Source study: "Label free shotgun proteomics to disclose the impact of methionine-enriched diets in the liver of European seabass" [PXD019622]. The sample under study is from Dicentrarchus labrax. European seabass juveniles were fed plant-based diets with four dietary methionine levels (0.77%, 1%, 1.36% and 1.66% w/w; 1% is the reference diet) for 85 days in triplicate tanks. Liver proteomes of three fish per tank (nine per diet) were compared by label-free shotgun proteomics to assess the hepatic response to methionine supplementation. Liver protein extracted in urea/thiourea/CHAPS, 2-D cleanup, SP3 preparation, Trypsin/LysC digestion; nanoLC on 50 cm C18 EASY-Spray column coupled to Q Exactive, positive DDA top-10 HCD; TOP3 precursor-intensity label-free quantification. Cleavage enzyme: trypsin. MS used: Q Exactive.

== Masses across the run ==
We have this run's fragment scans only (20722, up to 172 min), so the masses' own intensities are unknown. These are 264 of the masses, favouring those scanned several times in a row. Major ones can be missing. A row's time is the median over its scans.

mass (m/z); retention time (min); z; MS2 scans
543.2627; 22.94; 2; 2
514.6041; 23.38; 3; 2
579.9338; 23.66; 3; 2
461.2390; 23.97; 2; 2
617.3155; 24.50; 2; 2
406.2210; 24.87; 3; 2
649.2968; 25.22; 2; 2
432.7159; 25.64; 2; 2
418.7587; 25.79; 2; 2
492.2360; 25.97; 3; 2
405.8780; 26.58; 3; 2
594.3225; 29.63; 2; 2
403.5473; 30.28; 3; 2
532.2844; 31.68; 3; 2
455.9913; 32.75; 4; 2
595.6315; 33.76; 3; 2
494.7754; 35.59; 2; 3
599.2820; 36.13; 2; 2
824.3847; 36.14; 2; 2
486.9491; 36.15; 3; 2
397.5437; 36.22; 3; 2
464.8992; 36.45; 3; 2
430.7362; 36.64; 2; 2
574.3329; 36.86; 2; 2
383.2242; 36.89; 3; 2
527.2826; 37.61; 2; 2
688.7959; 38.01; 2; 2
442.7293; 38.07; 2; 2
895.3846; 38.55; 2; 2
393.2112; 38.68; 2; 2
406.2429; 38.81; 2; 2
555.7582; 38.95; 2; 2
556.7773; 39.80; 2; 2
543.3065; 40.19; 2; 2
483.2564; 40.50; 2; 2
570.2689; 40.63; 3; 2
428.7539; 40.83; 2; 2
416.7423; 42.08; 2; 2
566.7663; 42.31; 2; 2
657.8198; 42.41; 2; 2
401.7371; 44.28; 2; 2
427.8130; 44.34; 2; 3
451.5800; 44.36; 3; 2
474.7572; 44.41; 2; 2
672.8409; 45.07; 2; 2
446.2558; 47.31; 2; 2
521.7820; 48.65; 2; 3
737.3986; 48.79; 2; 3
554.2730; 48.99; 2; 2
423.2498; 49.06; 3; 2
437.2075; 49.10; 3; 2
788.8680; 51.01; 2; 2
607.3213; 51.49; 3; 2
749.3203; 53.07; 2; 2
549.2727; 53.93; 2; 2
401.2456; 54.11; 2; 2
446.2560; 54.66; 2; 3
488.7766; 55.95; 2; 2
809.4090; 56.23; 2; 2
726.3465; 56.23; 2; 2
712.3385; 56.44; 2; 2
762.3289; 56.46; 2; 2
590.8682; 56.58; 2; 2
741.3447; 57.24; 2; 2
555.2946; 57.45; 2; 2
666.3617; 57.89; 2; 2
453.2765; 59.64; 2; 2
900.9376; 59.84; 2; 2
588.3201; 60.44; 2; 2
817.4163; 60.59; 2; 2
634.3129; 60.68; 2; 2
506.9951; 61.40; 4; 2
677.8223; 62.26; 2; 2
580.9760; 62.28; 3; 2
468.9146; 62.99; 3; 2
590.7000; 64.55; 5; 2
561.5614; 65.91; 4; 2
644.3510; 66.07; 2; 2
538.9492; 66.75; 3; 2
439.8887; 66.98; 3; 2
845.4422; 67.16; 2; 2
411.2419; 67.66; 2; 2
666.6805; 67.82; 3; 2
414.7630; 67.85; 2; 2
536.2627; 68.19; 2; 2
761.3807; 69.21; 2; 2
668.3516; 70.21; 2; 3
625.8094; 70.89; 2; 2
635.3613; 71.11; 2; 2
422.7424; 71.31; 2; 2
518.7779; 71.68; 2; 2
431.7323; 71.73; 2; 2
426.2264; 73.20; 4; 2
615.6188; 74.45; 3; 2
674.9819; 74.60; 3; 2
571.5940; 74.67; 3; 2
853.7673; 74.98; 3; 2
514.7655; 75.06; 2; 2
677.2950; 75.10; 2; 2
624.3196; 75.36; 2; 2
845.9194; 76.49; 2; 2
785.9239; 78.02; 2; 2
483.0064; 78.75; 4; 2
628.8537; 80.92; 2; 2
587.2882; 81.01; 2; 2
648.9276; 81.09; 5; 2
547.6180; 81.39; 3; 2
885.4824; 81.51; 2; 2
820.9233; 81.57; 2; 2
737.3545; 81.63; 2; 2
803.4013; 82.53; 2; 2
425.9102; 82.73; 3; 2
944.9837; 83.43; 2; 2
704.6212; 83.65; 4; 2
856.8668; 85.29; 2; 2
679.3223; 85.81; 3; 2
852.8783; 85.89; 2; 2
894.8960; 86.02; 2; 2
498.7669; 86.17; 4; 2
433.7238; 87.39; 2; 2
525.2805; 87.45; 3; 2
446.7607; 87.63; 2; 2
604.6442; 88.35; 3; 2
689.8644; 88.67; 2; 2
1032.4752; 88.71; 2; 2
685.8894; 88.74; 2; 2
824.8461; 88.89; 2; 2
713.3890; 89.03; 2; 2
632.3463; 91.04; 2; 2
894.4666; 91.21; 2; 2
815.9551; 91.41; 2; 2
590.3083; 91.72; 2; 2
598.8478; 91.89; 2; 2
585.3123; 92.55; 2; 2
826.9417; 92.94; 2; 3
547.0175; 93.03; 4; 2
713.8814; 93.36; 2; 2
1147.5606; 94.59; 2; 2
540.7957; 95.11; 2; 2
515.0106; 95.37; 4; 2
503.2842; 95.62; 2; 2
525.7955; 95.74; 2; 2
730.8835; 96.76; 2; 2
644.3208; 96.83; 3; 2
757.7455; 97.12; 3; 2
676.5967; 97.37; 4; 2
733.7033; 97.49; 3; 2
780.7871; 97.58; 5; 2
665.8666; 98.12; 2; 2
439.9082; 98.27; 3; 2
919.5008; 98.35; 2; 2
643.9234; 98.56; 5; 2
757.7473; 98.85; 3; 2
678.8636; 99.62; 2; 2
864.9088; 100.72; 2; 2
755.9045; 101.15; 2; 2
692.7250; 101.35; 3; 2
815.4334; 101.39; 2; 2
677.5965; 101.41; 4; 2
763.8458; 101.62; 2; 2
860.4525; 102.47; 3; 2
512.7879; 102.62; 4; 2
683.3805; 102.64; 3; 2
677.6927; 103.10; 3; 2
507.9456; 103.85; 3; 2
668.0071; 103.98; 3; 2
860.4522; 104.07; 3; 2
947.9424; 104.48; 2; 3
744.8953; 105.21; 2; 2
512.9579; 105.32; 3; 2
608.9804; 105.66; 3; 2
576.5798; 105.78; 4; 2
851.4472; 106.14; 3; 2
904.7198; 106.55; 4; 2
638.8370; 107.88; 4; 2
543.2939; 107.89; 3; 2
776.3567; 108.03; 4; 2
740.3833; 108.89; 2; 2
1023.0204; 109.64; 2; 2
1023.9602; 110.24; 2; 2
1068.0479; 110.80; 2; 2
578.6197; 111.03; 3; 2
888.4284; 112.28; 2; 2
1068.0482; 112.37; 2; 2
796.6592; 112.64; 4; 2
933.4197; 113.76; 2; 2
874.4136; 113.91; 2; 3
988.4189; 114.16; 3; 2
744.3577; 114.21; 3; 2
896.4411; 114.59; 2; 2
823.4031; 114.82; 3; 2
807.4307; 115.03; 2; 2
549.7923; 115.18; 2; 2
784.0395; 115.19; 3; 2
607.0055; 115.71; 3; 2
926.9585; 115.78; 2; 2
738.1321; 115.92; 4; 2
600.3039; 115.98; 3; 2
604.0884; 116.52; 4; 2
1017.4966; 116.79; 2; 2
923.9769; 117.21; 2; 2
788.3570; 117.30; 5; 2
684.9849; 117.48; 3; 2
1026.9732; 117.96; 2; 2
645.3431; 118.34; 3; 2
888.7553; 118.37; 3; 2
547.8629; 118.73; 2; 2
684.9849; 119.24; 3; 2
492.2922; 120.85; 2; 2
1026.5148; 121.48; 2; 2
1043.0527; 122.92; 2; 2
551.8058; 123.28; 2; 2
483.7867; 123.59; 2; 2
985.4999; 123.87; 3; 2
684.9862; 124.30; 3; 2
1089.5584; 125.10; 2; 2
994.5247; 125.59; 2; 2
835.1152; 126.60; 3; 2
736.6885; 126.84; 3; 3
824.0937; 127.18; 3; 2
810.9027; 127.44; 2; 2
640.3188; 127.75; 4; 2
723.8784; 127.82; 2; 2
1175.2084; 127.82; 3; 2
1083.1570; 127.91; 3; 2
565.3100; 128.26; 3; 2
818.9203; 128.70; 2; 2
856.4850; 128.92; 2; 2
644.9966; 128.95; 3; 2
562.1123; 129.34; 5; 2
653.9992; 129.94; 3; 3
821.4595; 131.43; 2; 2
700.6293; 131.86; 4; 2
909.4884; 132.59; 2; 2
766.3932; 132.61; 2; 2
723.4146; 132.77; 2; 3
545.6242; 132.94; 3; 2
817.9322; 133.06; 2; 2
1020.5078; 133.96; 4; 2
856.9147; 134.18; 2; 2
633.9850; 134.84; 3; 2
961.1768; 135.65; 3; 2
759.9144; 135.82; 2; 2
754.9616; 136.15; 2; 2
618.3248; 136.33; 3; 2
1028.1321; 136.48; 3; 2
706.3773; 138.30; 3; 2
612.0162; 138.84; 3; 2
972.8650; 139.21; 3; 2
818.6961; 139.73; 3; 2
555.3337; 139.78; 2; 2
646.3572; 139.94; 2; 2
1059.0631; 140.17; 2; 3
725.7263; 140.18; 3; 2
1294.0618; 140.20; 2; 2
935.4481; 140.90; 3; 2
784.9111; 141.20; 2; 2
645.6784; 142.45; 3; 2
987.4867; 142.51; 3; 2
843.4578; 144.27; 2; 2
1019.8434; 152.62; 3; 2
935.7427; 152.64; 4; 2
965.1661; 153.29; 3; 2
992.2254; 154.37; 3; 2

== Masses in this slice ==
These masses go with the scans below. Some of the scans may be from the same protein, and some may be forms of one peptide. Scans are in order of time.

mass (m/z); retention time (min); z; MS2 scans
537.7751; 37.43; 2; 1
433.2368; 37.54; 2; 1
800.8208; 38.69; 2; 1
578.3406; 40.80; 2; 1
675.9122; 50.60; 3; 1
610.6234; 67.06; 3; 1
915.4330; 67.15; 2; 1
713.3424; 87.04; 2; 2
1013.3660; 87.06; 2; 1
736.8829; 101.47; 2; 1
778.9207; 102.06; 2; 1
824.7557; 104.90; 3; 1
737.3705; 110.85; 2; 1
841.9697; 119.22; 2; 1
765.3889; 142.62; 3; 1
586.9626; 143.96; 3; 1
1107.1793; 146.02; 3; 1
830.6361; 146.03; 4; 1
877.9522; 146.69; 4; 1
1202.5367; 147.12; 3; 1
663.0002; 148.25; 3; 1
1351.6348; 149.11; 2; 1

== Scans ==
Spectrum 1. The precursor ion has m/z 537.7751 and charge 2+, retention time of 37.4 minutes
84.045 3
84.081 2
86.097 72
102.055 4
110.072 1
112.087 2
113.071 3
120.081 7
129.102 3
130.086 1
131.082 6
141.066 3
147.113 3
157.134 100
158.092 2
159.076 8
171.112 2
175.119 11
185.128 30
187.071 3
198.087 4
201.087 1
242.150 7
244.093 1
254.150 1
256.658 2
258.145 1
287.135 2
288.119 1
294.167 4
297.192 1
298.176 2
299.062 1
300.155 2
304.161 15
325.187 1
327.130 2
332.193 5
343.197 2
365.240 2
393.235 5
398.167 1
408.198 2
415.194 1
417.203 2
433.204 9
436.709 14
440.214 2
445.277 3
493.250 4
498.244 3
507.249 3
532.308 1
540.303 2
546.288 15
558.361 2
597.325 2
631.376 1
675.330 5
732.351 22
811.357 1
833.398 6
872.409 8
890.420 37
Fragment matches: 175.119 y(1) +R | 304.161 y(2) +E | 433.204 y(3) +E | 546.288 y(4) +L | 675.330 y(5) +E | 732.351 y(6) +G | 833.398 y(7) +T | 417.203 y(7)^2+ | 890.420 y(8) +G | 185.128 b(2) +AL | 242.150 b(3) +G | 343.197 b(4) +T | 158.092 y(1)-17 | 287.135 y(2)-17 | 415.194 y(3)-18 | 408.198 y(7)-18^2+ | 872.409 y(8)-18 | 436.709 y(8)-18^2+ | 493.250 y(9)-18^2+ | 325.187 b(4)-18 | 157.134 a(2) | 131.082 internal-GT-28 | 141.066 internal-GT-18 | 159.076 internal-GT | 171.112 internal-LG | 187.071 internal-GE | 288.119 internal-TGE | 300.155 internal-GEL | 84.045 imm(E-18) | 86.097 imm(L/I) | 102.055 imm(E) | 112.087 imm(R-17)
Candidate sequences:
#1 ALGTGELEER, probability 0.99

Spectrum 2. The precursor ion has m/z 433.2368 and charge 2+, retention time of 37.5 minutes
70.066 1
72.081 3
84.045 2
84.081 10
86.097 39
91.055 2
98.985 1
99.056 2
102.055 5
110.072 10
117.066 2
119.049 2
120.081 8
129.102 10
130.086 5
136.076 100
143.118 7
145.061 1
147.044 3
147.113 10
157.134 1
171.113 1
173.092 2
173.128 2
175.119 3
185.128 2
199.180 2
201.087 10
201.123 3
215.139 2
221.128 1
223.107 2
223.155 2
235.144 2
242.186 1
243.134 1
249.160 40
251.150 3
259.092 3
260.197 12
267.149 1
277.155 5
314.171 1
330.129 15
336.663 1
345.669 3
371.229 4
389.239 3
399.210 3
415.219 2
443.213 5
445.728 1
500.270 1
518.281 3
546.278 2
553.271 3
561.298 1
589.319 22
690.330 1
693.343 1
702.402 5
Fragment matches: 147.113 y(1) +K | 260.197 y(2) +I | 389.239 y(3) +E | 518.281 y(4) +E | 589.319 y(5) +A | 702.402 y(6) +L | 277.155 b(2) +YL | 129.102 y(1)-18 | 130.086 y(1)-17 | 242.186 y(2)-18 | 371.229 y(3)-18 | 500.270 y(4)-18 | 249.160 a(2) | 157.134 internal-LA-28 | 173.092 internal-AE-28 | 185.128 internal-LA | 201.087 internal-AE | 215.139 internal-EI-28 | 243.134 internal-EI | 259.092 internal-EE | 314.171 internal-LAE | 330.129 internal-AEE | 443.213 internal-LAEE | 84.045 imm(E-18) | 84.081 imm(K-17) | 86.097 imm(L/I) | 102.055 imm(E) | 136.076 imm(Y)
Candidate sequences:
#1 YLAEEIK, probability 0.99

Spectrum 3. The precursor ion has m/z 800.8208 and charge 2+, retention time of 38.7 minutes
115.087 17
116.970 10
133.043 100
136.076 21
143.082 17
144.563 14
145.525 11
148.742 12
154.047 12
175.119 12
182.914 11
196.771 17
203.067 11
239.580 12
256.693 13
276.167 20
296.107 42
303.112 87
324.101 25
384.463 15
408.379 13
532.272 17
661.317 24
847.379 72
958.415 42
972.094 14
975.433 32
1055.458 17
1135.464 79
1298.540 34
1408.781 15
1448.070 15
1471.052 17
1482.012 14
Fragment matches: 532.272 y(4) | 661.317 y(5) +E | 847.379 y(7) +GE | 975.433 y(8) +Q | 1135.464 y(9) +C[Carbamidomethyl] | 1298.540 y(10) +Y | 143.082 b(2) +AA | 303.112 b(3) +C[Carbamidomethyl] | 958.415 y(8)-17 | 115.087 a(2) | 296.107 internal-C[Carbamidomethyl]Y-28 | 324.101 internal-C[Carbamidomethyl]Y | 133.043 imm(C(cam)) | 136.076 imm(Y)
Candidate sequences:
#1 AAC[Carbamidomethyl]YC[Carbamidomethyl]QGEERDEL, probability 0.99

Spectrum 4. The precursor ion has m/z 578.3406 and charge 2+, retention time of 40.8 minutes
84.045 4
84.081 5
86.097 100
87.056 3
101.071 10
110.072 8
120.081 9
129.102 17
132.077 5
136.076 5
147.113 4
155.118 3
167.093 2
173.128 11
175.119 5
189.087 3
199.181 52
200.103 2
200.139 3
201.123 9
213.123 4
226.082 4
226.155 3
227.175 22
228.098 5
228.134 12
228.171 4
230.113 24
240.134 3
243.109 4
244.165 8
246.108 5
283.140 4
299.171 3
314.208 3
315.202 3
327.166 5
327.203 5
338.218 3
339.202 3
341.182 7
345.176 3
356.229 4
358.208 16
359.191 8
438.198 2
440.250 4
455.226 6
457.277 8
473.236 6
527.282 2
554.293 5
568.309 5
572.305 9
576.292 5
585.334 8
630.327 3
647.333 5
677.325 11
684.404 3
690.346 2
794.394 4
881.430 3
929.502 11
Fragment matches: 230.113 y(2) +PN | 358.208 y(3) +K | 457.277 y(4) +V | 585.334 y(5) +Q | 684.404 y(6) +V | 929.502 y(9) +SGT | 227.175 b(2) +IL | 314.208 b(3) +S | 341.182 y(3)-17 | 440.250 y(4)-17 | 568.309 y(5)-17 | 199.181 a(2) | 173.128 internal-LS-28 | 200.139 internal-VQ-28 | 201.123 internal-LS | 226.155 internal-KP | 228.098 internal-SGT-18 | 228.134 internal-VQ | 228.171 internal-VK | 246.108 internal-SGT | 327.203 internal-VQV | 345.176 internal-SGTV | 356.229 internal-QVK | 359.191 internal-LSGT | 84.045 imm(Q-17) | 84.081 imm(K-17) | 86.097 imm(L/I) | 87.056 imm(N) | 101.071 imm(Q)
Candidate sequences:
#1 ILSGTVQVKPN, probability 0.99

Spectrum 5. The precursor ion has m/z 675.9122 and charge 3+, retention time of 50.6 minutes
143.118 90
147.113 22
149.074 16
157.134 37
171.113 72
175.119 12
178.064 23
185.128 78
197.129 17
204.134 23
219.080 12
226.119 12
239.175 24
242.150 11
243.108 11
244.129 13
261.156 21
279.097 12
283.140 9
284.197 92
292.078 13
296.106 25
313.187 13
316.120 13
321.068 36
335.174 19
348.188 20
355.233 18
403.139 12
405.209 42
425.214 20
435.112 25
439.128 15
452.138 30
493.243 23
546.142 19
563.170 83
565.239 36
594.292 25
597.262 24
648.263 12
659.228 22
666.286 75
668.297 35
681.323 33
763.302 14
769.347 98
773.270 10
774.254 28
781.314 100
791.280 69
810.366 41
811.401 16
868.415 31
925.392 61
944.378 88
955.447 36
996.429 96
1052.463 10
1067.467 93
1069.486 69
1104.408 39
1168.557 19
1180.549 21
Fragment matches: 147.113 y(1) +K | 261.156 y(2) +N | 348.188 y(3) +S | 405.209 y(4) +G | 565.239 y(5) +C[Carbamidomethyl] | 666.286 y(6) +T | 781.314 y(7) +D | 944.378 y(8) +Y | 1104.408 y(9) +C[Carbamidomethyl] | 321.068 b(2) +C[Carbamidomethyl]C[Carbamidomethyl] | 435.112 b(3) +N | 563.170 b(4) +Q | 791.280 b(6) +LD | 244.129 y(2)-17 | 763.302 y(7)-18 | 546.142 b(4)-17 | 659.228 b(5)-17 | 773.270 b(6)-18 | 774.254 b(6)-17 | 403.139 internal-C[Carbamidomethyl]NQ | 439.128 internal-C[Carbamidomethyl]YD
Candidate sequences:
#1 C[Carbamidomethyl]C[Carbamidomethyl]NQLDMC[Carbamidomethyl]YDTC[Carbamidomethyl]GSNK, probability 0.99
Probable co-eluting peptide: GILAADESTGTMGK, charge 2, m/z 675.83; its peaks: 171.113 b(2) | 204.134 y(2) | 284.197 b(3) | 335.174 y(3) | 355.233 b(4) | 493.243 y(5) | 594.292 y(6) | 681.323 y(7) | 810.366 y(8) | 925.392 y(9) | 996.429 y(10) | 1067.467 y(11) | 1180.549 y(12)

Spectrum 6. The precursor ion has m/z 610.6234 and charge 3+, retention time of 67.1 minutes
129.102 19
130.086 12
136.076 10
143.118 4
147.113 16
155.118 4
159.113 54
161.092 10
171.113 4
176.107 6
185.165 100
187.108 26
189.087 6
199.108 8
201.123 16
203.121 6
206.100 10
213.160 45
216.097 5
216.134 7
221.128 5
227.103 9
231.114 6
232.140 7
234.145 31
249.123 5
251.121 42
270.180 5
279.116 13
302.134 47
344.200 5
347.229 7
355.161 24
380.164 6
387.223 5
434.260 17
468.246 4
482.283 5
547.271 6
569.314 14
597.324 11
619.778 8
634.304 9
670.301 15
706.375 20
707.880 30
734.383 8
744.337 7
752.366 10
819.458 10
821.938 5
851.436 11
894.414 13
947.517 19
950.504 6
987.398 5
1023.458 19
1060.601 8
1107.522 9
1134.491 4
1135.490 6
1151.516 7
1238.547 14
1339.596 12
Fragment matches: 147.113 y(1) +K | 234.145 y(2) +S | 347.229 y(3) +I | 434.260 y(4) +S | 597.324 y(5) +Y | 734.383 y(6) +H | 894.414 y(7) +C[Carbamidomethyl] | 1023.458 y(8) +E | 1151.516 y(9) +Q | 1238.547 y(10) +S | 619.778 y(10)^2+ | 1339.596 y(11) +T | 670.301 y(11)^2+ | 213.160 b(2) +LV | 344.200 b(3) +M | 129.102 y(1)-18 | 130.086 y(1)-17 | 216.134 y(2)-18 | 1134.491 y(9)-17 | 185.165 a(2) | 161.092 internal-TS-28 | 189.087 internal-TS | 201.123 internal-SI | 216.097 internal-SQ | 221.128 internal-FT-28 | 231.114 internal-FT-18 | 249.123 internal-FT | 251.121 internal-MF-28 | 279.116 internal-MF | 380.164 internal-MFT | 136.076 imm(Y) | 1135.490 y(9)-17 isotope
Candidate sequences:
#1 LVMFTSQEC[Carbamidomethyl]HYSISK, probability 0.99

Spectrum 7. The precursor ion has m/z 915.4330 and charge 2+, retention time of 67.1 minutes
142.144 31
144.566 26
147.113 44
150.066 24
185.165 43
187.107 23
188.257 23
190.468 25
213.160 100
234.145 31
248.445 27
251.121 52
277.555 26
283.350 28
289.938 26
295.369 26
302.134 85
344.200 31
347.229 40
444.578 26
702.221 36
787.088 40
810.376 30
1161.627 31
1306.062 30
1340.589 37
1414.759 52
The same neutral mass as scan 6, in a different charge state and at about the same time. The peaks in common include scan 6's b(2), b(3), y(1), y(2) and y(3).
Fragment matches: 147.113 y(1) +K | 234.145 y(2) +S | 347.229 y(3) +I | 213.160 b(2) +LV | 344.200 b(3) +M | 185.165 a(2)
Candidate sequences:
#1 LVMFTSQEC[Carbamidomethyl]HYSISK, probability 0.90

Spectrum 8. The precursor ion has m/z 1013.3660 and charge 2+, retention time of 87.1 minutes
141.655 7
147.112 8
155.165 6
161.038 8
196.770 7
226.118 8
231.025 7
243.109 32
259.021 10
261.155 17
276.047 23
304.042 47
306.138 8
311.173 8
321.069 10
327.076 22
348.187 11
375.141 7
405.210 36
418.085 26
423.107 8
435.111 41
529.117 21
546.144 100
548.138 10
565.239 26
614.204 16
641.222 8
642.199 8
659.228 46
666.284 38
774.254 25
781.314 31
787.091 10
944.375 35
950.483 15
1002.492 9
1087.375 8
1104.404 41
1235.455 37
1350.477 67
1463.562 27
The same neutral mass as scan 5, at another charge, but 36 min later. Recurring here: that scan's y(2), y(3), y(4), y(5), y(6), y(7), y(8) and y(9).
Fragment matches: 147.112 y(1) +K | 261.155 y(2) +N | 348.187 y(3) +S | 405.210 y(4) +G | 565.239 y(5) +C[Carbamidomethyl] | 666.284 y(6) +T | 781.314 y(7) +D | 944.375 y(8) +Y | 1104.404 y(9) +C[Carbamidomethyl] | 1235.455 y(10) +M | 1350.477 y(11) +D | 1463.562 y(12) +L | 321.069 b(2) +C[Carbamidomethyl]C[Carbamidomethyl] | 435.111 b(3) +N | 1087.375 y(9)-17 | 418.085 b(3)-17 | 546.144 b(4)-17 | 659.228 b(5)-17 | 774.254 b(6)-17 | 243.109 internal-NQ
Candidate sequences:
#1 C[Carbamidomethyl]C[Carbamidomethyl]NQLDMC[Carbamidomethyl]YDTC[Carbamidomethyl]GSNK, probability 0.99

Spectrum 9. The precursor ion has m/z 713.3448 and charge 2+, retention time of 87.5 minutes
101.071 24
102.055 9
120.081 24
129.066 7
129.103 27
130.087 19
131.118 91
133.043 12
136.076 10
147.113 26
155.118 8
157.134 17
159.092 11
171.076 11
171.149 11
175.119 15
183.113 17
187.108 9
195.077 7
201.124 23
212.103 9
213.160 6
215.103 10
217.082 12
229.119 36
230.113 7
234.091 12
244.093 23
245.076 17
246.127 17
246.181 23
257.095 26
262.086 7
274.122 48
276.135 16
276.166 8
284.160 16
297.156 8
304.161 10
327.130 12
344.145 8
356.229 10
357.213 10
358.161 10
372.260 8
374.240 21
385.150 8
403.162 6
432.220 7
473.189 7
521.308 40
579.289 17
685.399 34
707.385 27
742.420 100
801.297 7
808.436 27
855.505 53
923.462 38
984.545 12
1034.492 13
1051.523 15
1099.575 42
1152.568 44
Fragment matches: 147.113 y(1) +K | 246.181 y(2) +V | 374.240 y(3) +Q | 521.308 y(4) +F | 707.385 y(5) +W | 808.436 y(6) +T | 923.462 y(7) +D | 1051.523 y(8) +Q | 1152.568 y(9) +T | 274.122 b(2) +LC[Carbamidomethyl] | 129.103 y(1)-18 | 130.087 y(1)-17 | 356.229 y(3)-18 | 357.213 y(3)-17 | 1034.492 y(8)-17 | 246.127 a(2) | 385.150 internal-DTW-18 | 403.162 internal-DTW | 101.071 imm(Q) | 120.081 imm(F) | 133.043 imm(C(cam)) | 159.092 imm(W)
Candidate sequences:
#1 LC[Carbamidomethyl]TQDTWFQVK, probability 0.99
Probable co-eluting peptide: IDVNEIGPQALTR, charge 2, m/z 713.38; its peaks: 175.119 y(1) | 229.119 b(2) | 276.166 y(2) | 685.399 y(6) | 742.420 y(7) | 855.505 y(8) | 984.545 y(9)

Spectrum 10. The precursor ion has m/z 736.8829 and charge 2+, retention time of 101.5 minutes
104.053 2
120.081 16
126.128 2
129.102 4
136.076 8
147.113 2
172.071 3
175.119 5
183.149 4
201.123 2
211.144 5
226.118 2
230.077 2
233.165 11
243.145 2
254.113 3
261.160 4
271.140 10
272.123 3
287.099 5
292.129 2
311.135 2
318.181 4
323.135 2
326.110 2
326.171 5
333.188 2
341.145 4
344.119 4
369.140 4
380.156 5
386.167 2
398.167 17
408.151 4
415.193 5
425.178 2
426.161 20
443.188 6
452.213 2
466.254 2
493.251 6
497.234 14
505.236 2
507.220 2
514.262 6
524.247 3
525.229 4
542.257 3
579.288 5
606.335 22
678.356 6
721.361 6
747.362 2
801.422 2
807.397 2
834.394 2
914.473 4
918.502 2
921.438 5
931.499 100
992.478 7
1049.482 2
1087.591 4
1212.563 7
Fragment matches: 175.119 y(1) +R | 493.251 y(4) +GFN | 606.335 y(5) +L | 721.361 y(6) +D | 931.499 y(8) +PL | 466.254 y(8)^2+ | 1087.591 y(10) +GV | 272.123 b(3) +VGD | 386.167 b(4) +N | 443.188 b(5) +G | 542.257 b(6) +V | 914.473 y(8)-17 | 254.113 b(3)-18 | 369.140 b(4)-17 | 425.178 b(5)-18 | 426.161 b(5)-17 | 524.247 b(6)-18 | 525.229 b(6)-17 | 129.102 a(2) | 415.193 a(5) | 514.262 a(6) | 172.071 internal-NG | 183.149 internal-PL-28 | 211.144 internal-PL | 230.077 internal-DN | 271.140 internal-NGV | 287.099 internal-GDN | 318.181 internal-LGF | 326.171 internal-PLD | 344.119 internal-GDNG | 120.081 imm(F)
Candidate sequences:
#1 VGDNGVPLDLGFNR, probability 0.90

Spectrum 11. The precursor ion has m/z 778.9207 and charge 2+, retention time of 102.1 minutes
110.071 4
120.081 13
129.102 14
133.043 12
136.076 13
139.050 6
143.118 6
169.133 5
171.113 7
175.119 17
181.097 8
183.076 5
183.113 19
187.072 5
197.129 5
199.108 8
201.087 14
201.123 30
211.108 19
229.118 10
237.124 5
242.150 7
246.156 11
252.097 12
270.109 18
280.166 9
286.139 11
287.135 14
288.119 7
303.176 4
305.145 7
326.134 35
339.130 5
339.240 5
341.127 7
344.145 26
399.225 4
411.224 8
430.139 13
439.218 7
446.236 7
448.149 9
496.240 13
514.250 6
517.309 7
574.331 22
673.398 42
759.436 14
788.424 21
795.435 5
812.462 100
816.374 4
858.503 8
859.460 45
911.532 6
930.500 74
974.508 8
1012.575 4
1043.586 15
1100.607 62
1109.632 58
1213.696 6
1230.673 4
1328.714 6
Fragment matches: 175.119 y(1) +R | 303.176 y(2) +Q | 517.309 y(4) +TL | 574.331 y(5) +G | 673.398 y(6) +V | 788.424 y(7) +D | 859.460 y(8) +A | 930.500 y(9) +A | 1043.586 y(10) +L | 1100.607 y(11) +G | 1213.696 y(12) +I | 1328.714 y(13) +D | 229.118 b(2) +EV | 344.145 b(3) +D | 514.250 b(5) +IG | 211.108 b(2)-18 | 326.134 b(3)-18 | 439.218 b(4)-18 | 496.240 b(5)-18 | 201.123 a(2) | 143.118 internal-IG-28 | 171.113 internal-IG | 187.072 internal-AD | 242.150 internal-LQ | 286.139 internal-DIG | 399.225 internal-DIGL
Candidate sequences:
#1 EVDIGLAADVGTLQR, probability 0.99

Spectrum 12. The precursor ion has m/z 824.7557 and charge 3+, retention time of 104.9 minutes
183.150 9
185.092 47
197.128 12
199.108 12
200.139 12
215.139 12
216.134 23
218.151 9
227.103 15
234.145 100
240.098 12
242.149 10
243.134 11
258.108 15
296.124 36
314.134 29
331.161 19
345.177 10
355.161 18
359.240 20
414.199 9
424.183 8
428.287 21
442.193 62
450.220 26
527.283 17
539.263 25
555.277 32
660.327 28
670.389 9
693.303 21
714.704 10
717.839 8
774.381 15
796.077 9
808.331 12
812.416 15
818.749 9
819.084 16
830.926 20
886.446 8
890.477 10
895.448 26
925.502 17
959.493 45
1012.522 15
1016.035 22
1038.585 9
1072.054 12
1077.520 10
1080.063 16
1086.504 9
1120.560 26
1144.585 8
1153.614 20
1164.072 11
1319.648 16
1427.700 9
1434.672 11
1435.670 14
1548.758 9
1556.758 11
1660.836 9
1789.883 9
Fragment matches: 234.145 y(2) +SK | 450.220 y(4) +SE | 693.303 y(7) +GGE | 808.331 y(8) +D | 1077.520 y(10) +LR | 539.263 y(10)^2+ | 1319.648 y(12) +LE | 660.327 y(12)^2+ | 1434.672 y(13) +D | 717.839 y(13)^2+ | 774.381 y(14)^2+ +L | 1660.836 y(15) +L | 830.926 y(15)^2+ | 1789.883 y(16) +E | 895.448 y(16)^2+ | 959.493 y(17)^2+ +K | 1016.035 y(18)^2+ +L | 1080.063 y(19)^2+ +Q | 1144.585 y(20)^2+ +E | 185.092 b(2) +SP | 314.134 b(3) +E | 442.193 b(4) +Q | 555.277 b(5) +L | 812.416 b(7) +KE | 925.502 b(8) +L | 1038.585 b(9) +L | 1153.614 b(10) +D | 890.477 b(15)^2+ | 216.134 y(2)-18 | 345.177 y(3)-18 | 886.446 y(16)-18^2+ | 296.124 b(3)-18 | 424.183 b(4)-18 | 414.199 a(4) | 527.283 a(5) | 818.749 prec-18^3+ | 819.084 prec-17^3+ | 199.108 internal-PE-28 | 215.139 internal-EL-28 | 227.103 internal-PE | 240.098 internal-EQ-18 | 242.149 internal-QL | 243.134 internal-EL | 258.108 internal-EQ | 355.161 internal-PEQ | 1435.670 y(13) isotope
Candidate sequences:
#1 SPEQLKELLDLELRDGGESESK, probability 0.99

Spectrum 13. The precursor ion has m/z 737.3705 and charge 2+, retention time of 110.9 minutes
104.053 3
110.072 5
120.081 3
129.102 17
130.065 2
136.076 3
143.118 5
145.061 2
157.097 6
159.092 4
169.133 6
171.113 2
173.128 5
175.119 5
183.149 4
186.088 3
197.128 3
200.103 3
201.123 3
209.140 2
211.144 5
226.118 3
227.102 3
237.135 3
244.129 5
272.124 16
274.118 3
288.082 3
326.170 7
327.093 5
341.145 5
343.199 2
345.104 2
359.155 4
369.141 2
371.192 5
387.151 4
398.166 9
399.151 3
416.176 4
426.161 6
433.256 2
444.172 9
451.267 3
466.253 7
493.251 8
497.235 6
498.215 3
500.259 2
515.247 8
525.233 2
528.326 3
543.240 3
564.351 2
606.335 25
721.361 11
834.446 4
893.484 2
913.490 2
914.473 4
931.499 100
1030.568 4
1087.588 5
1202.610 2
Relative to scan 10, the neutral mass is about 0.98 Da heavier. Recurring here: scan 10's b(3), y(1), y(4), y(5), y(6), y(8), y(8)^2+ and y(10). Shifted by that mass: scan 10's b(4) to 387.151, b(5) to 444.172, b(6) to 543.240.
Fragment matches: 175.119 y(1) +R | 493.251 y(4) +GFN | 606.335 y(5) +L | 721.361 y(6) +D | 834.446 y(7) +L | 931.499 y(8) +P | 466.253 y(8)^2+ | 1030.568 y(9) +V | 1087.588 y(10) +G | 1202.610 y(11) +N[Deamidated] | 157.097 b(2) +VG | 272.124 b(3) +D | 387.151 b(4) +N[Deamidated] | 444.172 b(5) +G | 543.240 b(6) +V | 913.490 y(8)-18 | 914.473 y(8)-17 | 369.141 b(4)-18 | 426.161 b(5)-18 | 525.233 b(6)-18 | 129.102 a(2) | 244.129 a(3) | 359.155 a(4) | 416.176 a(5) | 515.247 a(6) | 143.118 internal-LG-28 | 169.133 internal-VP-28 | 171.113 internal-LG | 183.149 internal-PL-28 | 197.128 internal-VP | 211.144 internal-PL | 288.082 internal-GDN[Deamidated] | 326.170 internal-PLD | 345.104 internal-GDN[Deamidated]G | 120.081 imm(F)
Candidate sequences:
#1 VGDN[Deamidated]GVPLDLGFNR, probability 0.99

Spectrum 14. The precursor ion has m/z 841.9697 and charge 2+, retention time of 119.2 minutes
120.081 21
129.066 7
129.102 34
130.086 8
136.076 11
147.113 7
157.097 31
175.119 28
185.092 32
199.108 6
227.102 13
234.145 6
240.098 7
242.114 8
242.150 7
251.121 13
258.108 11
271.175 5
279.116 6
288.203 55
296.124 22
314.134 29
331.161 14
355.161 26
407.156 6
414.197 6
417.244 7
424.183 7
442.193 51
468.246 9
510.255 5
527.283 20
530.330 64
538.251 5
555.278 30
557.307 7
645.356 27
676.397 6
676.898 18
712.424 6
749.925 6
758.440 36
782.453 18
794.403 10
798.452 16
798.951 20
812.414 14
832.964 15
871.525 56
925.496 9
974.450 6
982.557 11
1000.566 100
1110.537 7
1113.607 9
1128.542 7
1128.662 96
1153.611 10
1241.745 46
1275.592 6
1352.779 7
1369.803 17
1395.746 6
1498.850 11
Against scan 12, this peptide measures about 789.32 Da lighter. Recurring here: scan 12's b(2), b(3), b(4), b(5), b(7), b(8) and b(10). Moved by the same mass: that scan's y(10) to 288.203 (y(2) here), y(12) to 530.330 (y(4) here), y(13) to 645.356 (y(5) here), y(15) to 871.525 (y(7) here), y(16) to 1000.566 (y(8) here).
Fragment matches: 175.119 y(1) +R | 288.203 y(2) +L | 417.244 y(3) +E | 530.330 y(4) +L | 645.356 y(5) +D | 758.440 y(6) +L | 871.525 y(7) +L | 1000.566 y(8) +E | 1128.662 y(9) +K | 1241.745 y(10) +L | 1369.803 y(11) +Q | 1498.850 y(12) +E | 749.925 y(12)^2+ | 798.452 y(13)^2+ +P | 185.092 b(2) +SP | 314.134 b(3) +E | 442.193 b(4) +Q | 555.278 b(5) +L | 812.414 b(7) +KE | 925.496 b(8) +L | 1153.611 b(10) +LD | 1395.746 b(12) +LE | 271.175 y(2)-17 | 982.557 y(8)-18 | 1352.779 y(11)-17 | 676.397 y(11)-18^2+ | 676.898 y(11)-17^2+ | 296.124 b(3)-18 | 424.183 b(4)-18 | 538.251 b(5)-17 | 794.403 b(7)-18 | 157.097 a(2) | 414.197 a(4) | 527.283 a(5) | 832.964 prec-18^2+ | 199.108 internal-PE-28 | 227.102 internal-PE | 240.098 internal-EQ-18 | 242.150 internal-QL | 258.108 internal-EQ | 355.161 internal-PEQ | 468.246 internal-PEQL | 798.951 y(13)^2+ isotope
Candidate sequences:
#1 SPEQLKELLDLELR, probability 0.99

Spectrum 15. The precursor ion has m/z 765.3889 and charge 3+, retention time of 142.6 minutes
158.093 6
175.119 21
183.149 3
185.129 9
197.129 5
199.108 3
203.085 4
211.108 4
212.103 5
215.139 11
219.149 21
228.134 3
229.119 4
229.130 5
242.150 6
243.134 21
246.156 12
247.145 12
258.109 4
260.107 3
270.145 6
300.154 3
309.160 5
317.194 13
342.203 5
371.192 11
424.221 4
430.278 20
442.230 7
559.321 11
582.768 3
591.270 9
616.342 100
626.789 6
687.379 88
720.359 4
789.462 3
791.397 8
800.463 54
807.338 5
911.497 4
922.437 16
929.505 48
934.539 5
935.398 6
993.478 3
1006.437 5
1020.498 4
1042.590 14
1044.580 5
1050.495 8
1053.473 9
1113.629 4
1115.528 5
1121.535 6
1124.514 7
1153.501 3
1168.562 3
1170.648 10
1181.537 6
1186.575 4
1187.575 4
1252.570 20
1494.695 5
Fragment matches: 175.119 y(1) +R | 246.156 y(2) +A | 317.194 y(3) +A | 430.278 y(4) +I | 559.321 y(5) +E | 616.342 y(6) +G | 687.379 y(7) +A | 800.463 y(8) +I | 929.505 y(9) +E | 1042.590 y(10) +L | 1113.629 y(11) +A | 1170.648 y(12) +G | 247.145 b(2) +VF | 720.359 b(6) | 791.397 b(7) +A | 922.437 b(8) +M | 1053.473 b(9) +M | 1124.514 b(10) +A | 1181.537 b(11) +G | 591.270 b(11)^2+ | 1252.570 b(12) +A | 626.789 b(12)^2+ | 1494.695 b(14) +LE | 158.093 y(1)-17 | 911.497 y(9)-18 | 219.149 a(2) | 185.129 internal-AL | 203.085 internal-AM | 215.139 internal-LE-28 | 242.150 internal-GAL | 243.134 internal-LE | 258.109 internal-AGE | 260.107 internal-MAG | 300.154 internal-GEI | 371.192 internal-GALE
Candidate sequences:
#1 VFTDKEAMMAGALEIAGEIAAR, probability 0.99

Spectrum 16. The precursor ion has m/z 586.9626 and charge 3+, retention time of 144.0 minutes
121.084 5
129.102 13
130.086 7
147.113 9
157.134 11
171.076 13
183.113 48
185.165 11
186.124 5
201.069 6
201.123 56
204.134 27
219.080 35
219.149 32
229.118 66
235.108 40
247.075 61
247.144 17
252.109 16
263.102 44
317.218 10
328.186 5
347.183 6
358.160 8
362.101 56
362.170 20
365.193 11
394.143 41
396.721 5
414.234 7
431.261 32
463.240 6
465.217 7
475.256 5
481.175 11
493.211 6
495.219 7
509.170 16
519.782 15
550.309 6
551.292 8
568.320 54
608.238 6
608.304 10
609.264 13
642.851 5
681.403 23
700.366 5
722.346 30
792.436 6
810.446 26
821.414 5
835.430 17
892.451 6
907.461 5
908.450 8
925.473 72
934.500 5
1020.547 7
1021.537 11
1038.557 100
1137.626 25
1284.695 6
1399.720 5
Fragment matches: 147.113 y(1) +K | 204.134 y(2) +G | 317.218 y(3) +L | 431.261 y(4) +N | 568.320 y(5) +H | 681.403 y(6) +I | 810.446 y(7) +E | 925.473 y(8) +D | 463.240 y(8)^2+ | 1038.557 y(9) +L | 519.782 y(9)^2+ | 1137.626 y(10) +V | 1284.695 y(11) +F | 642.851 y(11)^2+ | 1399.720 y(12) +D | 700.366 y(12)^2+ | 229.118 b(2) +LD | 129.102 y(1)-18 | 130.086 y(1)-17 | 186.124 y(2)-18 | 414.234 y(4)-17 | 551.292 y(5)-17 | 792.436 y(7)-18 | 396.721 y(7)-18^2+ | 907.461 y(8)-18 | 908.450 y(8)-17 | 1020.547 y(9)-18 | 1021.537 y(9)-17 | 201.123 a(2) | 219.080 internal-DM-28 | 219.149 internal-FV-28 | 235.108 internal-DF-28 | 247.075 internal-DM | 247.144 internal-FV | 252.109 internal-HN | 263.102 internal-DF | 328.186 internal-VLD | 358.160 internal-LDE | 362.101 internal-DMD | 362.170 internal-DFV | 365.193 internal-IHN | 394.143 internal-MDF | 475.256 internal-DFVL | 493.211 internal-MDFV | 495.219 internal-DEIH | 509.170 internal-DMDF
Candidate sequences:
#1 LDMDFVLDEIHNLGK, probability 0.99

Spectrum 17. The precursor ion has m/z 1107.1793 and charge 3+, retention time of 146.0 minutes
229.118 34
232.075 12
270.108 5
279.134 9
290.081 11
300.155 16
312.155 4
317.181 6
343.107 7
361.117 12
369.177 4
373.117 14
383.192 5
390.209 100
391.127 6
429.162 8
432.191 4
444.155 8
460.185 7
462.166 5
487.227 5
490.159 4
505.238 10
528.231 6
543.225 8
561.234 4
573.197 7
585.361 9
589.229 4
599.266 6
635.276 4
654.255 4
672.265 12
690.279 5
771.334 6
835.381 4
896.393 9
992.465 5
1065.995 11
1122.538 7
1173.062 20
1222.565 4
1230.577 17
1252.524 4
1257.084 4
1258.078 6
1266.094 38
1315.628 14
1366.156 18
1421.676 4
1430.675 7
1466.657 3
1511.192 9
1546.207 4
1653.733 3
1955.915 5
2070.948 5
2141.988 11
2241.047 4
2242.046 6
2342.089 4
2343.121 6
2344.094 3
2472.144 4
Fragment matches: 390.209 y(3) +SQR | 505.238 y(4) +N[Deamidated] | 896.393 y(7) +PYM | 635.276 y(10)^2+ +GC[Carbamidomethyl]R | 835.381 y(13)^2+ +WTL | 992.465 y(16)^2+ +NTV | 1065.995 y(17)^2+ +F | 1122.538 y(18)^2+ +L | 1173.062 y(19)^2+ +T | 1230.577 y(20)^2+ +D | 1266.094 y(21)^2+ +A | 1315.628 y(22)^2+ +V | 1366.156 y(23)^2+ +T | 1430.675 y(24)^2+ +E | 1546.207 y(26)^2+ +AC[Carbamidomethyl] | 229.118 b(2) +VE | 300.155 b(3) +A | 460.185 b(4) +C[Carbamidomethyl] | 589.229 b(5) +E | 690.279 b(6) +T | 487.227 y(4)-18 | 1252.524 y(10)-17 | 1466.657 y(12)-17 | 1257.084 y(21)-18^2+ | 1421.676 y(24)-18^2+ | 672.265 b(6)-18 | 771.334 b(7)-18 | 432.191 a(4) | 561.234 a(5) | 232.075 internal-AC[Carbamidomethyl] | 290.081 internal-C[Carbamidomethyl]E | 343.107 internal-EAC[Carbamidomethyl]-18 | 361.117 internal-EAC[Carbamidomethyl] | 373.117 internal-C[Carbamidomethyl]ET-18 | 391.127 internal-C[Carbamidomethyl]ET | 462.166 internal-AC[Carbamidomethyl]ET | 490.159 internal-EAC[Carbamidomethyl]E
Candidate sequences:
#1 VEAC[Carbamidomethyl]ETVADTLFNTVWTLGC[Carbamidomethyl]RPYMN[Deamidated]SQR, probability 0.98

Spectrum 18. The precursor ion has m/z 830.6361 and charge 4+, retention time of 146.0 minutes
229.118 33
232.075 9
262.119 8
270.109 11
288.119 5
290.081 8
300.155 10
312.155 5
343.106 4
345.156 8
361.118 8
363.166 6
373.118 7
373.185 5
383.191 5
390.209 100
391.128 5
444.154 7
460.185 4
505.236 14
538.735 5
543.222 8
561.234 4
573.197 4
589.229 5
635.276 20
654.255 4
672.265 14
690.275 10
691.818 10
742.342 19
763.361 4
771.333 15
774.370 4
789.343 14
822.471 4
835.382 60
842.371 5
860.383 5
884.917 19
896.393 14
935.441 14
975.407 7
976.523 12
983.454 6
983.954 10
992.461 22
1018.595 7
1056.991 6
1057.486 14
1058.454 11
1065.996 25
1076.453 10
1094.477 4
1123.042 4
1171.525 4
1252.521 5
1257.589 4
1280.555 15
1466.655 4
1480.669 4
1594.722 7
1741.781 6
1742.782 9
The same neutral mass as scan 17, in a different charge state and at about the same time. The peaks in common include scan 17's b(6), y(3), y(4), y(7), y(10)^2+, y(13)^2+, y(16)^2+ and y(17)^2+.
Fragment matches: 390.209 y(3) +SQR | 505.236 y(4) +N[Deamidated] | 896.393 y(7) +PYM | 635.276 y(10)^2+ +GC[Carbamidomethyl]R | 691.818 y(11)^2+ +L | 742.342 y(12)^2+ +T | 835.382 y(13)^2+ +W | 884.917 y(14)^2+ +V | 935.441 y(15)^2+ +T | 992.461 y(16)^2+ +N | 1065.996 y(17)^2+ +F | 229.118 b(2) +VE | 300.155 b(3) +A | 460.185 b(4) +C[Carbamidomethyl] | 589.229 b(5) +E | 690.275 b(6) +T | 789.343 b(7) +V | 860.383 b(8) +A | 975.407 b(9) +D | 1076.453 b(10) +T | 373.185 y(3)-17 | 1252.521 y(10)-17 | 1466.655 y(12)-17 | 983.454 y(16)-18^2+ | 983.954 y(16)-17^2+ | 1056.991 y(17)-18^2+ | 1057.486 y(17)-17^2+ | 1257.589 y(21)-17^2+ | 672.265 b(6)-18 | 771.333 b(7)-18 | 842.371 b(8)-18 | 1058.454 b(10)-18 | 1171.525 b(11)-18 | 561.234 a(5) | 232.075 internal-AC[Carbamidomethyl] | 262.119 internal-FN | 270.109 internal-ADT-18 | 288.119 internal-ADT | 290.081 internal-C[Carbamidomethyl]E | 343.106 internal-EAC[Carbamidomethyl]-18 | 345.156 internal-FNT-18 | 361.118 internal-EAC[Carbamidomethyl] | 363.166 internal-FNT | 373.118 internal-C[Carbamidomethyl]ET-18 | 391.128 internal-C[Carbamidomethyl]ET
Candidate sequences:
#1 VEAC[Carbamidomethyl]ETVADTLFNTVWTLGC[Carbamidomethyl]RPYMN[Deamidated]SQR, probability 0.99

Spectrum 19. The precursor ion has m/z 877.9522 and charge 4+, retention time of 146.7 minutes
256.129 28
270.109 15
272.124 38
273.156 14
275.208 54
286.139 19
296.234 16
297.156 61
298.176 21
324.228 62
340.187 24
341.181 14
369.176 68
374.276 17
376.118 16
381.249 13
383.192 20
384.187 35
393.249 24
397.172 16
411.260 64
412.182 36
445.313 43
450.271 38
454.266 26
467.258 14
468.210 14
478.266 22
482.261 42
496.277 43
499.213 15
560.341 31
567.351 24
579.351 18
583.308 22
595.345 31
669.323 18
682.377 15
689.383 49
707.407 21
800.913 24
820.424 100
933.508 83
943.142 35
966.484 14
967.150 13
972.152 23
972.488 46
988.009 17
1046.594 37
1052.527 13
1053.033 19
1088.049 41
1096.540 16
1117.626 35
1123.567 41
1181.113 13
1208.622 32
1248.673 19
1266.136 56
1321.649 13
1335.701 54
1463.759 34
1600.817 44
Fragment matches: 275.208 y(2) +KK | 374.276 y(3) +V | 445.313 y(4) +A | 560.341 y(5) +D | 689.383 y(6) +E | 820.424 y(7) +M | 933.508 y(8) +I | 467.258 y(8)^2+ | 1046.594 y(9) +I | 1117.626 y(10) +A | 1248.673 y(11) +M | 1335.701 y(12) +S | 1463.759 y(13) +Q | 1600.817 y(14) +H | 800.913 y(14)^2+ | 988.009 y(17)^2+ +NFI | 1052.527 y(18)^2+ +E | 1088.049 y(19)^2+ +A | 1123.567 y(20)^2+ +A | 1208.622 y(22)^2+ +GL | 1266.136 y(23)^2+ +N[Deamidated] | 943.142 y(26)^3+ +PAQ | 972.152 y(27)^3+ +S | 272.124 b(3) +GDV | 369.176 b(4) +P | 482.261 b(5) +L | 595.345 b(6) +I | 682.377 b(7) +S | 1321.649 y(24)-17^2+ | 341.181 a(4) | 454.266 a(5) | 567.351 a(6) | 256.129 internal-SPA | 286.139 internal-N[Deamidated]GL | 297.156 internal-PAQ | 298.176 internal-ISP | 324.228 internal-PLI | 376.118 internal-MED | 384.187 internal-SPAQ | 411.260 internal-PLIS | 412.182 internal-PAQN[Deamidated] | 579.351 internal-PLISPA | 972.488 y(27)^3+ isotope | 1053.033 y(18)^2+ isotope
Candidate sequences:
#1 GDVPLISPAQN[Deamidated]GLAAENFIHQSMAIIMEDAVKK, probability 0.98

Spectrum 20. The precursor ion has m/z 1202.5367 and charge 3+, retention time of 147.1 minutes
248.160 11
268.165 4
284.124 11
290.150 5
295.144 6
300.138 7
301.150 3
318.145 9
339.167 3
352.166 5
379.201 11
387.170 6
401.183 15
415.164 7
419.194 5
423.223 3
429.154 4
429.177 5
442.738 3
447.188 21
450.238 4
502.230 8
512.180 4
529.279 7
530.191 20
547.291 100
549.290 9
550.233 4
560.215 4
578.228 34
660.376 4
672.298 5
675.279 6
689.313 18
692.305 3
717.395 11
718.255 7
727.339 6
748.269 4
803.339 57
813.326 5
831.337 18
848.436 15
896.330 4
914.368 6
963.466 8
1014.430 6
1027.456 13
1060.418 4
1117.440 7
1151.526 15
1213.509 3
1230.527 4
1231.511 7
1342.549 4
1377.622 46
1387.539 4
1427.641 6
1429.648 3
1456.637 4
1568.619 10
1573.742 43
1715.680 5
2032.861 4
Fragment matches: 248.160 y(2) +TK | 379.201 y(3) +M | 450.238 y(4) +A | 547.291 y(5) +P | 660.376 y(6) +I | 717.395 y(7) +G | 848.436 y(8) +M | 963.466 y(9) +D | 1151.526 y(11) +GM | 1377.622 y(13) +PE | 689.313 y(13)^2+ | 1573.742 y(15) +PV | 318.145 b(3) +PGY | 447.188 b(4) +E | 578.228 b(5) +M | 675.279 b(6) +P | 803.339 b(7) +Q | 1014.430 b(9) +PN | 1568.619 b(14) | 1715.680 b(15) +F | 2032.861 b(18) +FGL | 529.279 y(5)-18 | 300.138 b(3)-18 | 429.177 b(4)-18 | 560.215 b(5)-18 | 1387.539 b(13)-18 | 290.150 a(3) | 419.194 a(4) | 550.233 a(5) | 268.165 internal-GLP | 284.124 internal-PEG | 295.144 internal-FF | 352.166 internal-FFG | 401.183 internal-PAMT | 415.164 internal-PEGM | 423.223 internal-PVPE | 429.154 internal-PNGC[Carbamidomethyl] | 530.191 internal-PEGMD
Candidate sequences:
#1 PGYEMPQPNGC[Carbamidomethyl]SSYFFGLPVPEGMDMGIPAMTK, probability 0.99

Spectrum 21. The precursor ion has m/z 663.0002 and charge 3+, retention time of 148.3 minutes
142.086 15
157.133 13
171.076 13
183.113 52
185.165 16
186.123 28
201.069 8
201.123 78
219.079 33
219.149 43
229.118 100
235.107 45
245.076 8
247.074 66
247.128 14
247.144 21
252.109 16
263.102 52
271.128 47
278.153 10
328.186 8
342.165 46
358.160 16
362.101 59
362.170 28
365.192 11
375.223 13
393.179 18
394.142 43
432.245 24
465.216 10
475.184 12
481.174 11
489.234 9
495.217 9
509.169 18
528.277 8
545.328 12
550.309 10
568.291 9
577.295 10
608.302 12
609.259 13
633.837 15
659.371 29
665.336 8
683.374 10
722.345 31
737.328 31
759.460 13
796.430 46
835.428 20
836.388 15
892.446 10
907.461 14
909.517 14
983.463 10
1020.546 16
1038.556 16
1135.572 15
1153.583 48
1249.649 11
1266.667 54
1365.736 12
Against scan 16, the neutral mass is about 228.11 Da heavier. Recurring here: scan 16's b(2). Shifted by that mass: scan 16's y(1) to 375.223 (y(3) here), y(2) to 432.245 (y(4) here), y(3) to 545.328 (y(5) here), y(4) to 659.371 (y(6) here), y(5) to 796.430 (y(7) here).
Fragment matches: 247.128 y(2) +DL | 375.223 y(3) +K | 432.245 y(4) +G | 545.328 y(5) +L | 659.371 y(6) +N | 796.430 y(7) +H | 909.517 y(8) +I | 1038.556 y(9) +E | 1153.583 y(10) +D | 577.295 y(10)^2+ | 1266.667 y(11) +L | 633.837 y(11)^2+ | 1365.736 y(12) +V | 683.374 y(12)^2+ | 229.118 b(2) +LD | 475.184 b(4) +MD | 1020.546 y(9)-18 | 1135.572 y(10)-18 | 568.291 y(10)-18^2+ | 1249.649 y(11)-17 | 201.123 a(2) | 328.186 internal-VLD | 358.160 internal-LDE | 362.101 internal-DMD | 362.170 internal-DFV | 365.192 internal-IHN | 394.142 internal-MDF | 495.217 internal-DEIH | 509.169 internal-DMDF
Candidate sequences:
#1 LDMDFVLDEIHNLGKDL, probability 0.99

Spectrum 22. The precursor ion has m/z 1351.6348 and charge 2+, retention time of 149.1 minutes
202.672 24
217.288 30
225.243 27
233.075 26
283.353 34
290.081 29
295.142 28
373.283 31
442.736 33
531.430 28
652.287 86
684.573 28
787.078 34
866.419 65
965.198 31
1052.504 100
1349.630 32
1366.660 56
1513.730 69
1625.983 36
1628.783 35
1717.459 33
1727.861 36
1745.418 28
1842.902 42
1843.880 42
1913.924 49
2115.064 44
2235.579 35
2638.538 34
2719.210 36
Fragment matches: 652.287 y(5) | 866.419 y(7) +TL | 1052.504 y(8) +W | 1366.660 y(11) +NTV | 1513.730 y(12) +F | 1727.861 y(14) +TL | 1842.902 y(15) +D | 1913.924 y(16) +A | 1349.630 y(11)-17 | 290.081 internal-C[Carbamidomethyl]E
Candidate sequences:
#1 VEAC[Carbamidomethyl]ETVADTLFNTVWTLGC[Carbamidomethyl]RPY, probability 0.90

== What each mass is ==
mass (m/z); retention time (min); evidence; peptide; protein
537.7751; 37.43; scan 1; ALGTGELEER; Glutamate decarboxylase-like protein 1 (A0A8C4ERH6)
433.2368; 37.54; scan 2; YLAEEIK; Glutamate decarboxylase-like protein 1 (A0A8C4ERH6)
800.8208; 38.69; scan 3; AAC[Carbamidomethyl]YC[Carbamidomethyl]QGEERDEL; PLA2G12B
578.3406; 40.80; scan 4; ILSGTVQVKPN; Flavin-containing monooxygenase (A0A8C4GFU2)
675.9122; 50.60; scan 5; C[Carbamidomethyl]C[Carbamidomethyl]NQLDMC[Carbamidomethyl]YDTC[Carbamidomethyl]GSNK; PLA2G12B
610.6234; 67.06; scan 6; LVMFTSQEC[Carbamidomethyl]HYSISK; Glutamate decarboxylase-like protein 1 (A0A8C4ERH6)
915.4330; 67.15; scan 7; LVMFTSQEC[Carbamidomethyl]HYSISK; Glutamate decarboxylase-like protein 1 (A0A8C4ERH6)
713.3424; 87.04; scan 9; LC[Carbamidomethyl]TQDTWFQVK; ech1
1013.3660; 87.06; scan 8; C[Carbamidomethyl]C[Carbamidomethyl]NQLDMC[Carbamidomethyl]YDTC[Carbamidomethyl]GSNK; PLA2G12B
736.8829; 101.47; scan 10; VGDNGVPLDLGFNR; Flavin-containing monooxygenase (A0A8C4GFU2)
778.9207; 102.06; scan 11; EVDIGLAADVGTLQR; ech1
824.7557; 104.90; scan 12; SPEQLKELLDLELRDGGESESK; Glutamate decarboxylase-like protein 1 (A0A8C4ERH6)
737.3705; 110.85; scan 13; VGDN[Deamidated]GVPLDLGFNR; Flavin-containing monooxygenase (A0A8C4GFU2)
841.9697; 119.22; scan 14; SPEQLKELLDLELR; Glutamate decarboxylase-like protein 1 (A0A8C4ERH6)
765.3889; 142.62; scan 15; VFTDKEAMMAGALEIAGEIAAR; ech1
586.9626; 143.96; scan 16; LDMDFVLDEIHNLGK; Glutamate decarboxylase-like protein 1 (A0A8C4ERH6)
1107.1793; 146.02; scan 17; VEAC[Carbamidomethyl]ETVADTLFNTVWTLGC[Carbamidomethyl]RPYMN[Deamidated]SQR; PLA2G12B
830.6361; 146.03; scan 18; VEAC[Carbamidomethyl]ETVADTLFNTVWTLGC[Carbamidomethyl]RPYMN[Deamidated]SQR; PLA2G12B
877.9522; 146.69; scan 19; GDVPLISPAQN[Deamidated]GLAAENFIHQSMAIIMEDAVKK; Glutamate decarboxylase-like protein 1 (A0A8C4ERH6)
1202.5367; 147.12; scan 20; PGYEMPQPNGC[Carbamidomethyl]SSYFFGLPVPEGMDMGIPAMTK; PLA2G12B
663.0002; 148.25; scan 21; LDMDFVLDEIHNLGKDL; Glutamate decarboxylase-like protein 1 (A0A8C4ERH6)
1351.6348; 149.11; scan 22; VEAC[Carbamidomethyl]ETVADTLFNTVWTLGC[Carbamidomethyl]RPY; PLA2G12B

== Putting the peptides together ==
- Scans 1, 2, 6, 7, 12, 14, 16, 19 and 21: 8 peptides of Glutamate decarboxylase-like protein 1 (LOC127367357, A0A8C4ERH6). These scans cover residues 6-38, 51-72, 186-200, 375-384, 394-400 and 481-497 of its 497 residues.
- Scans 3, 5, 8, 17, 18, 20 and 22: 5 peptides of Group XIIB secretory phospholipase A2-like protein (PLA2G12B, A0A172EAM2). These scans cover residues 96-144 and 172-212 of its 212 residues.
- Scans 4, 10 and 13: 2 peptides of Flavin-containing monooxygenase (A0A8C4GFU2). These scans cover residues 233-246 and 300-310 of its 556 residues.
- Scans 9, 11 and 15: 3 peptides of Delta(3,5)-Delta(2,4)-dienoyl-CoA isomerase, mitochondrial (ech1, A0A8C4DRS6). These scans cover residues 168-193 and 228-249 of its 310 residues.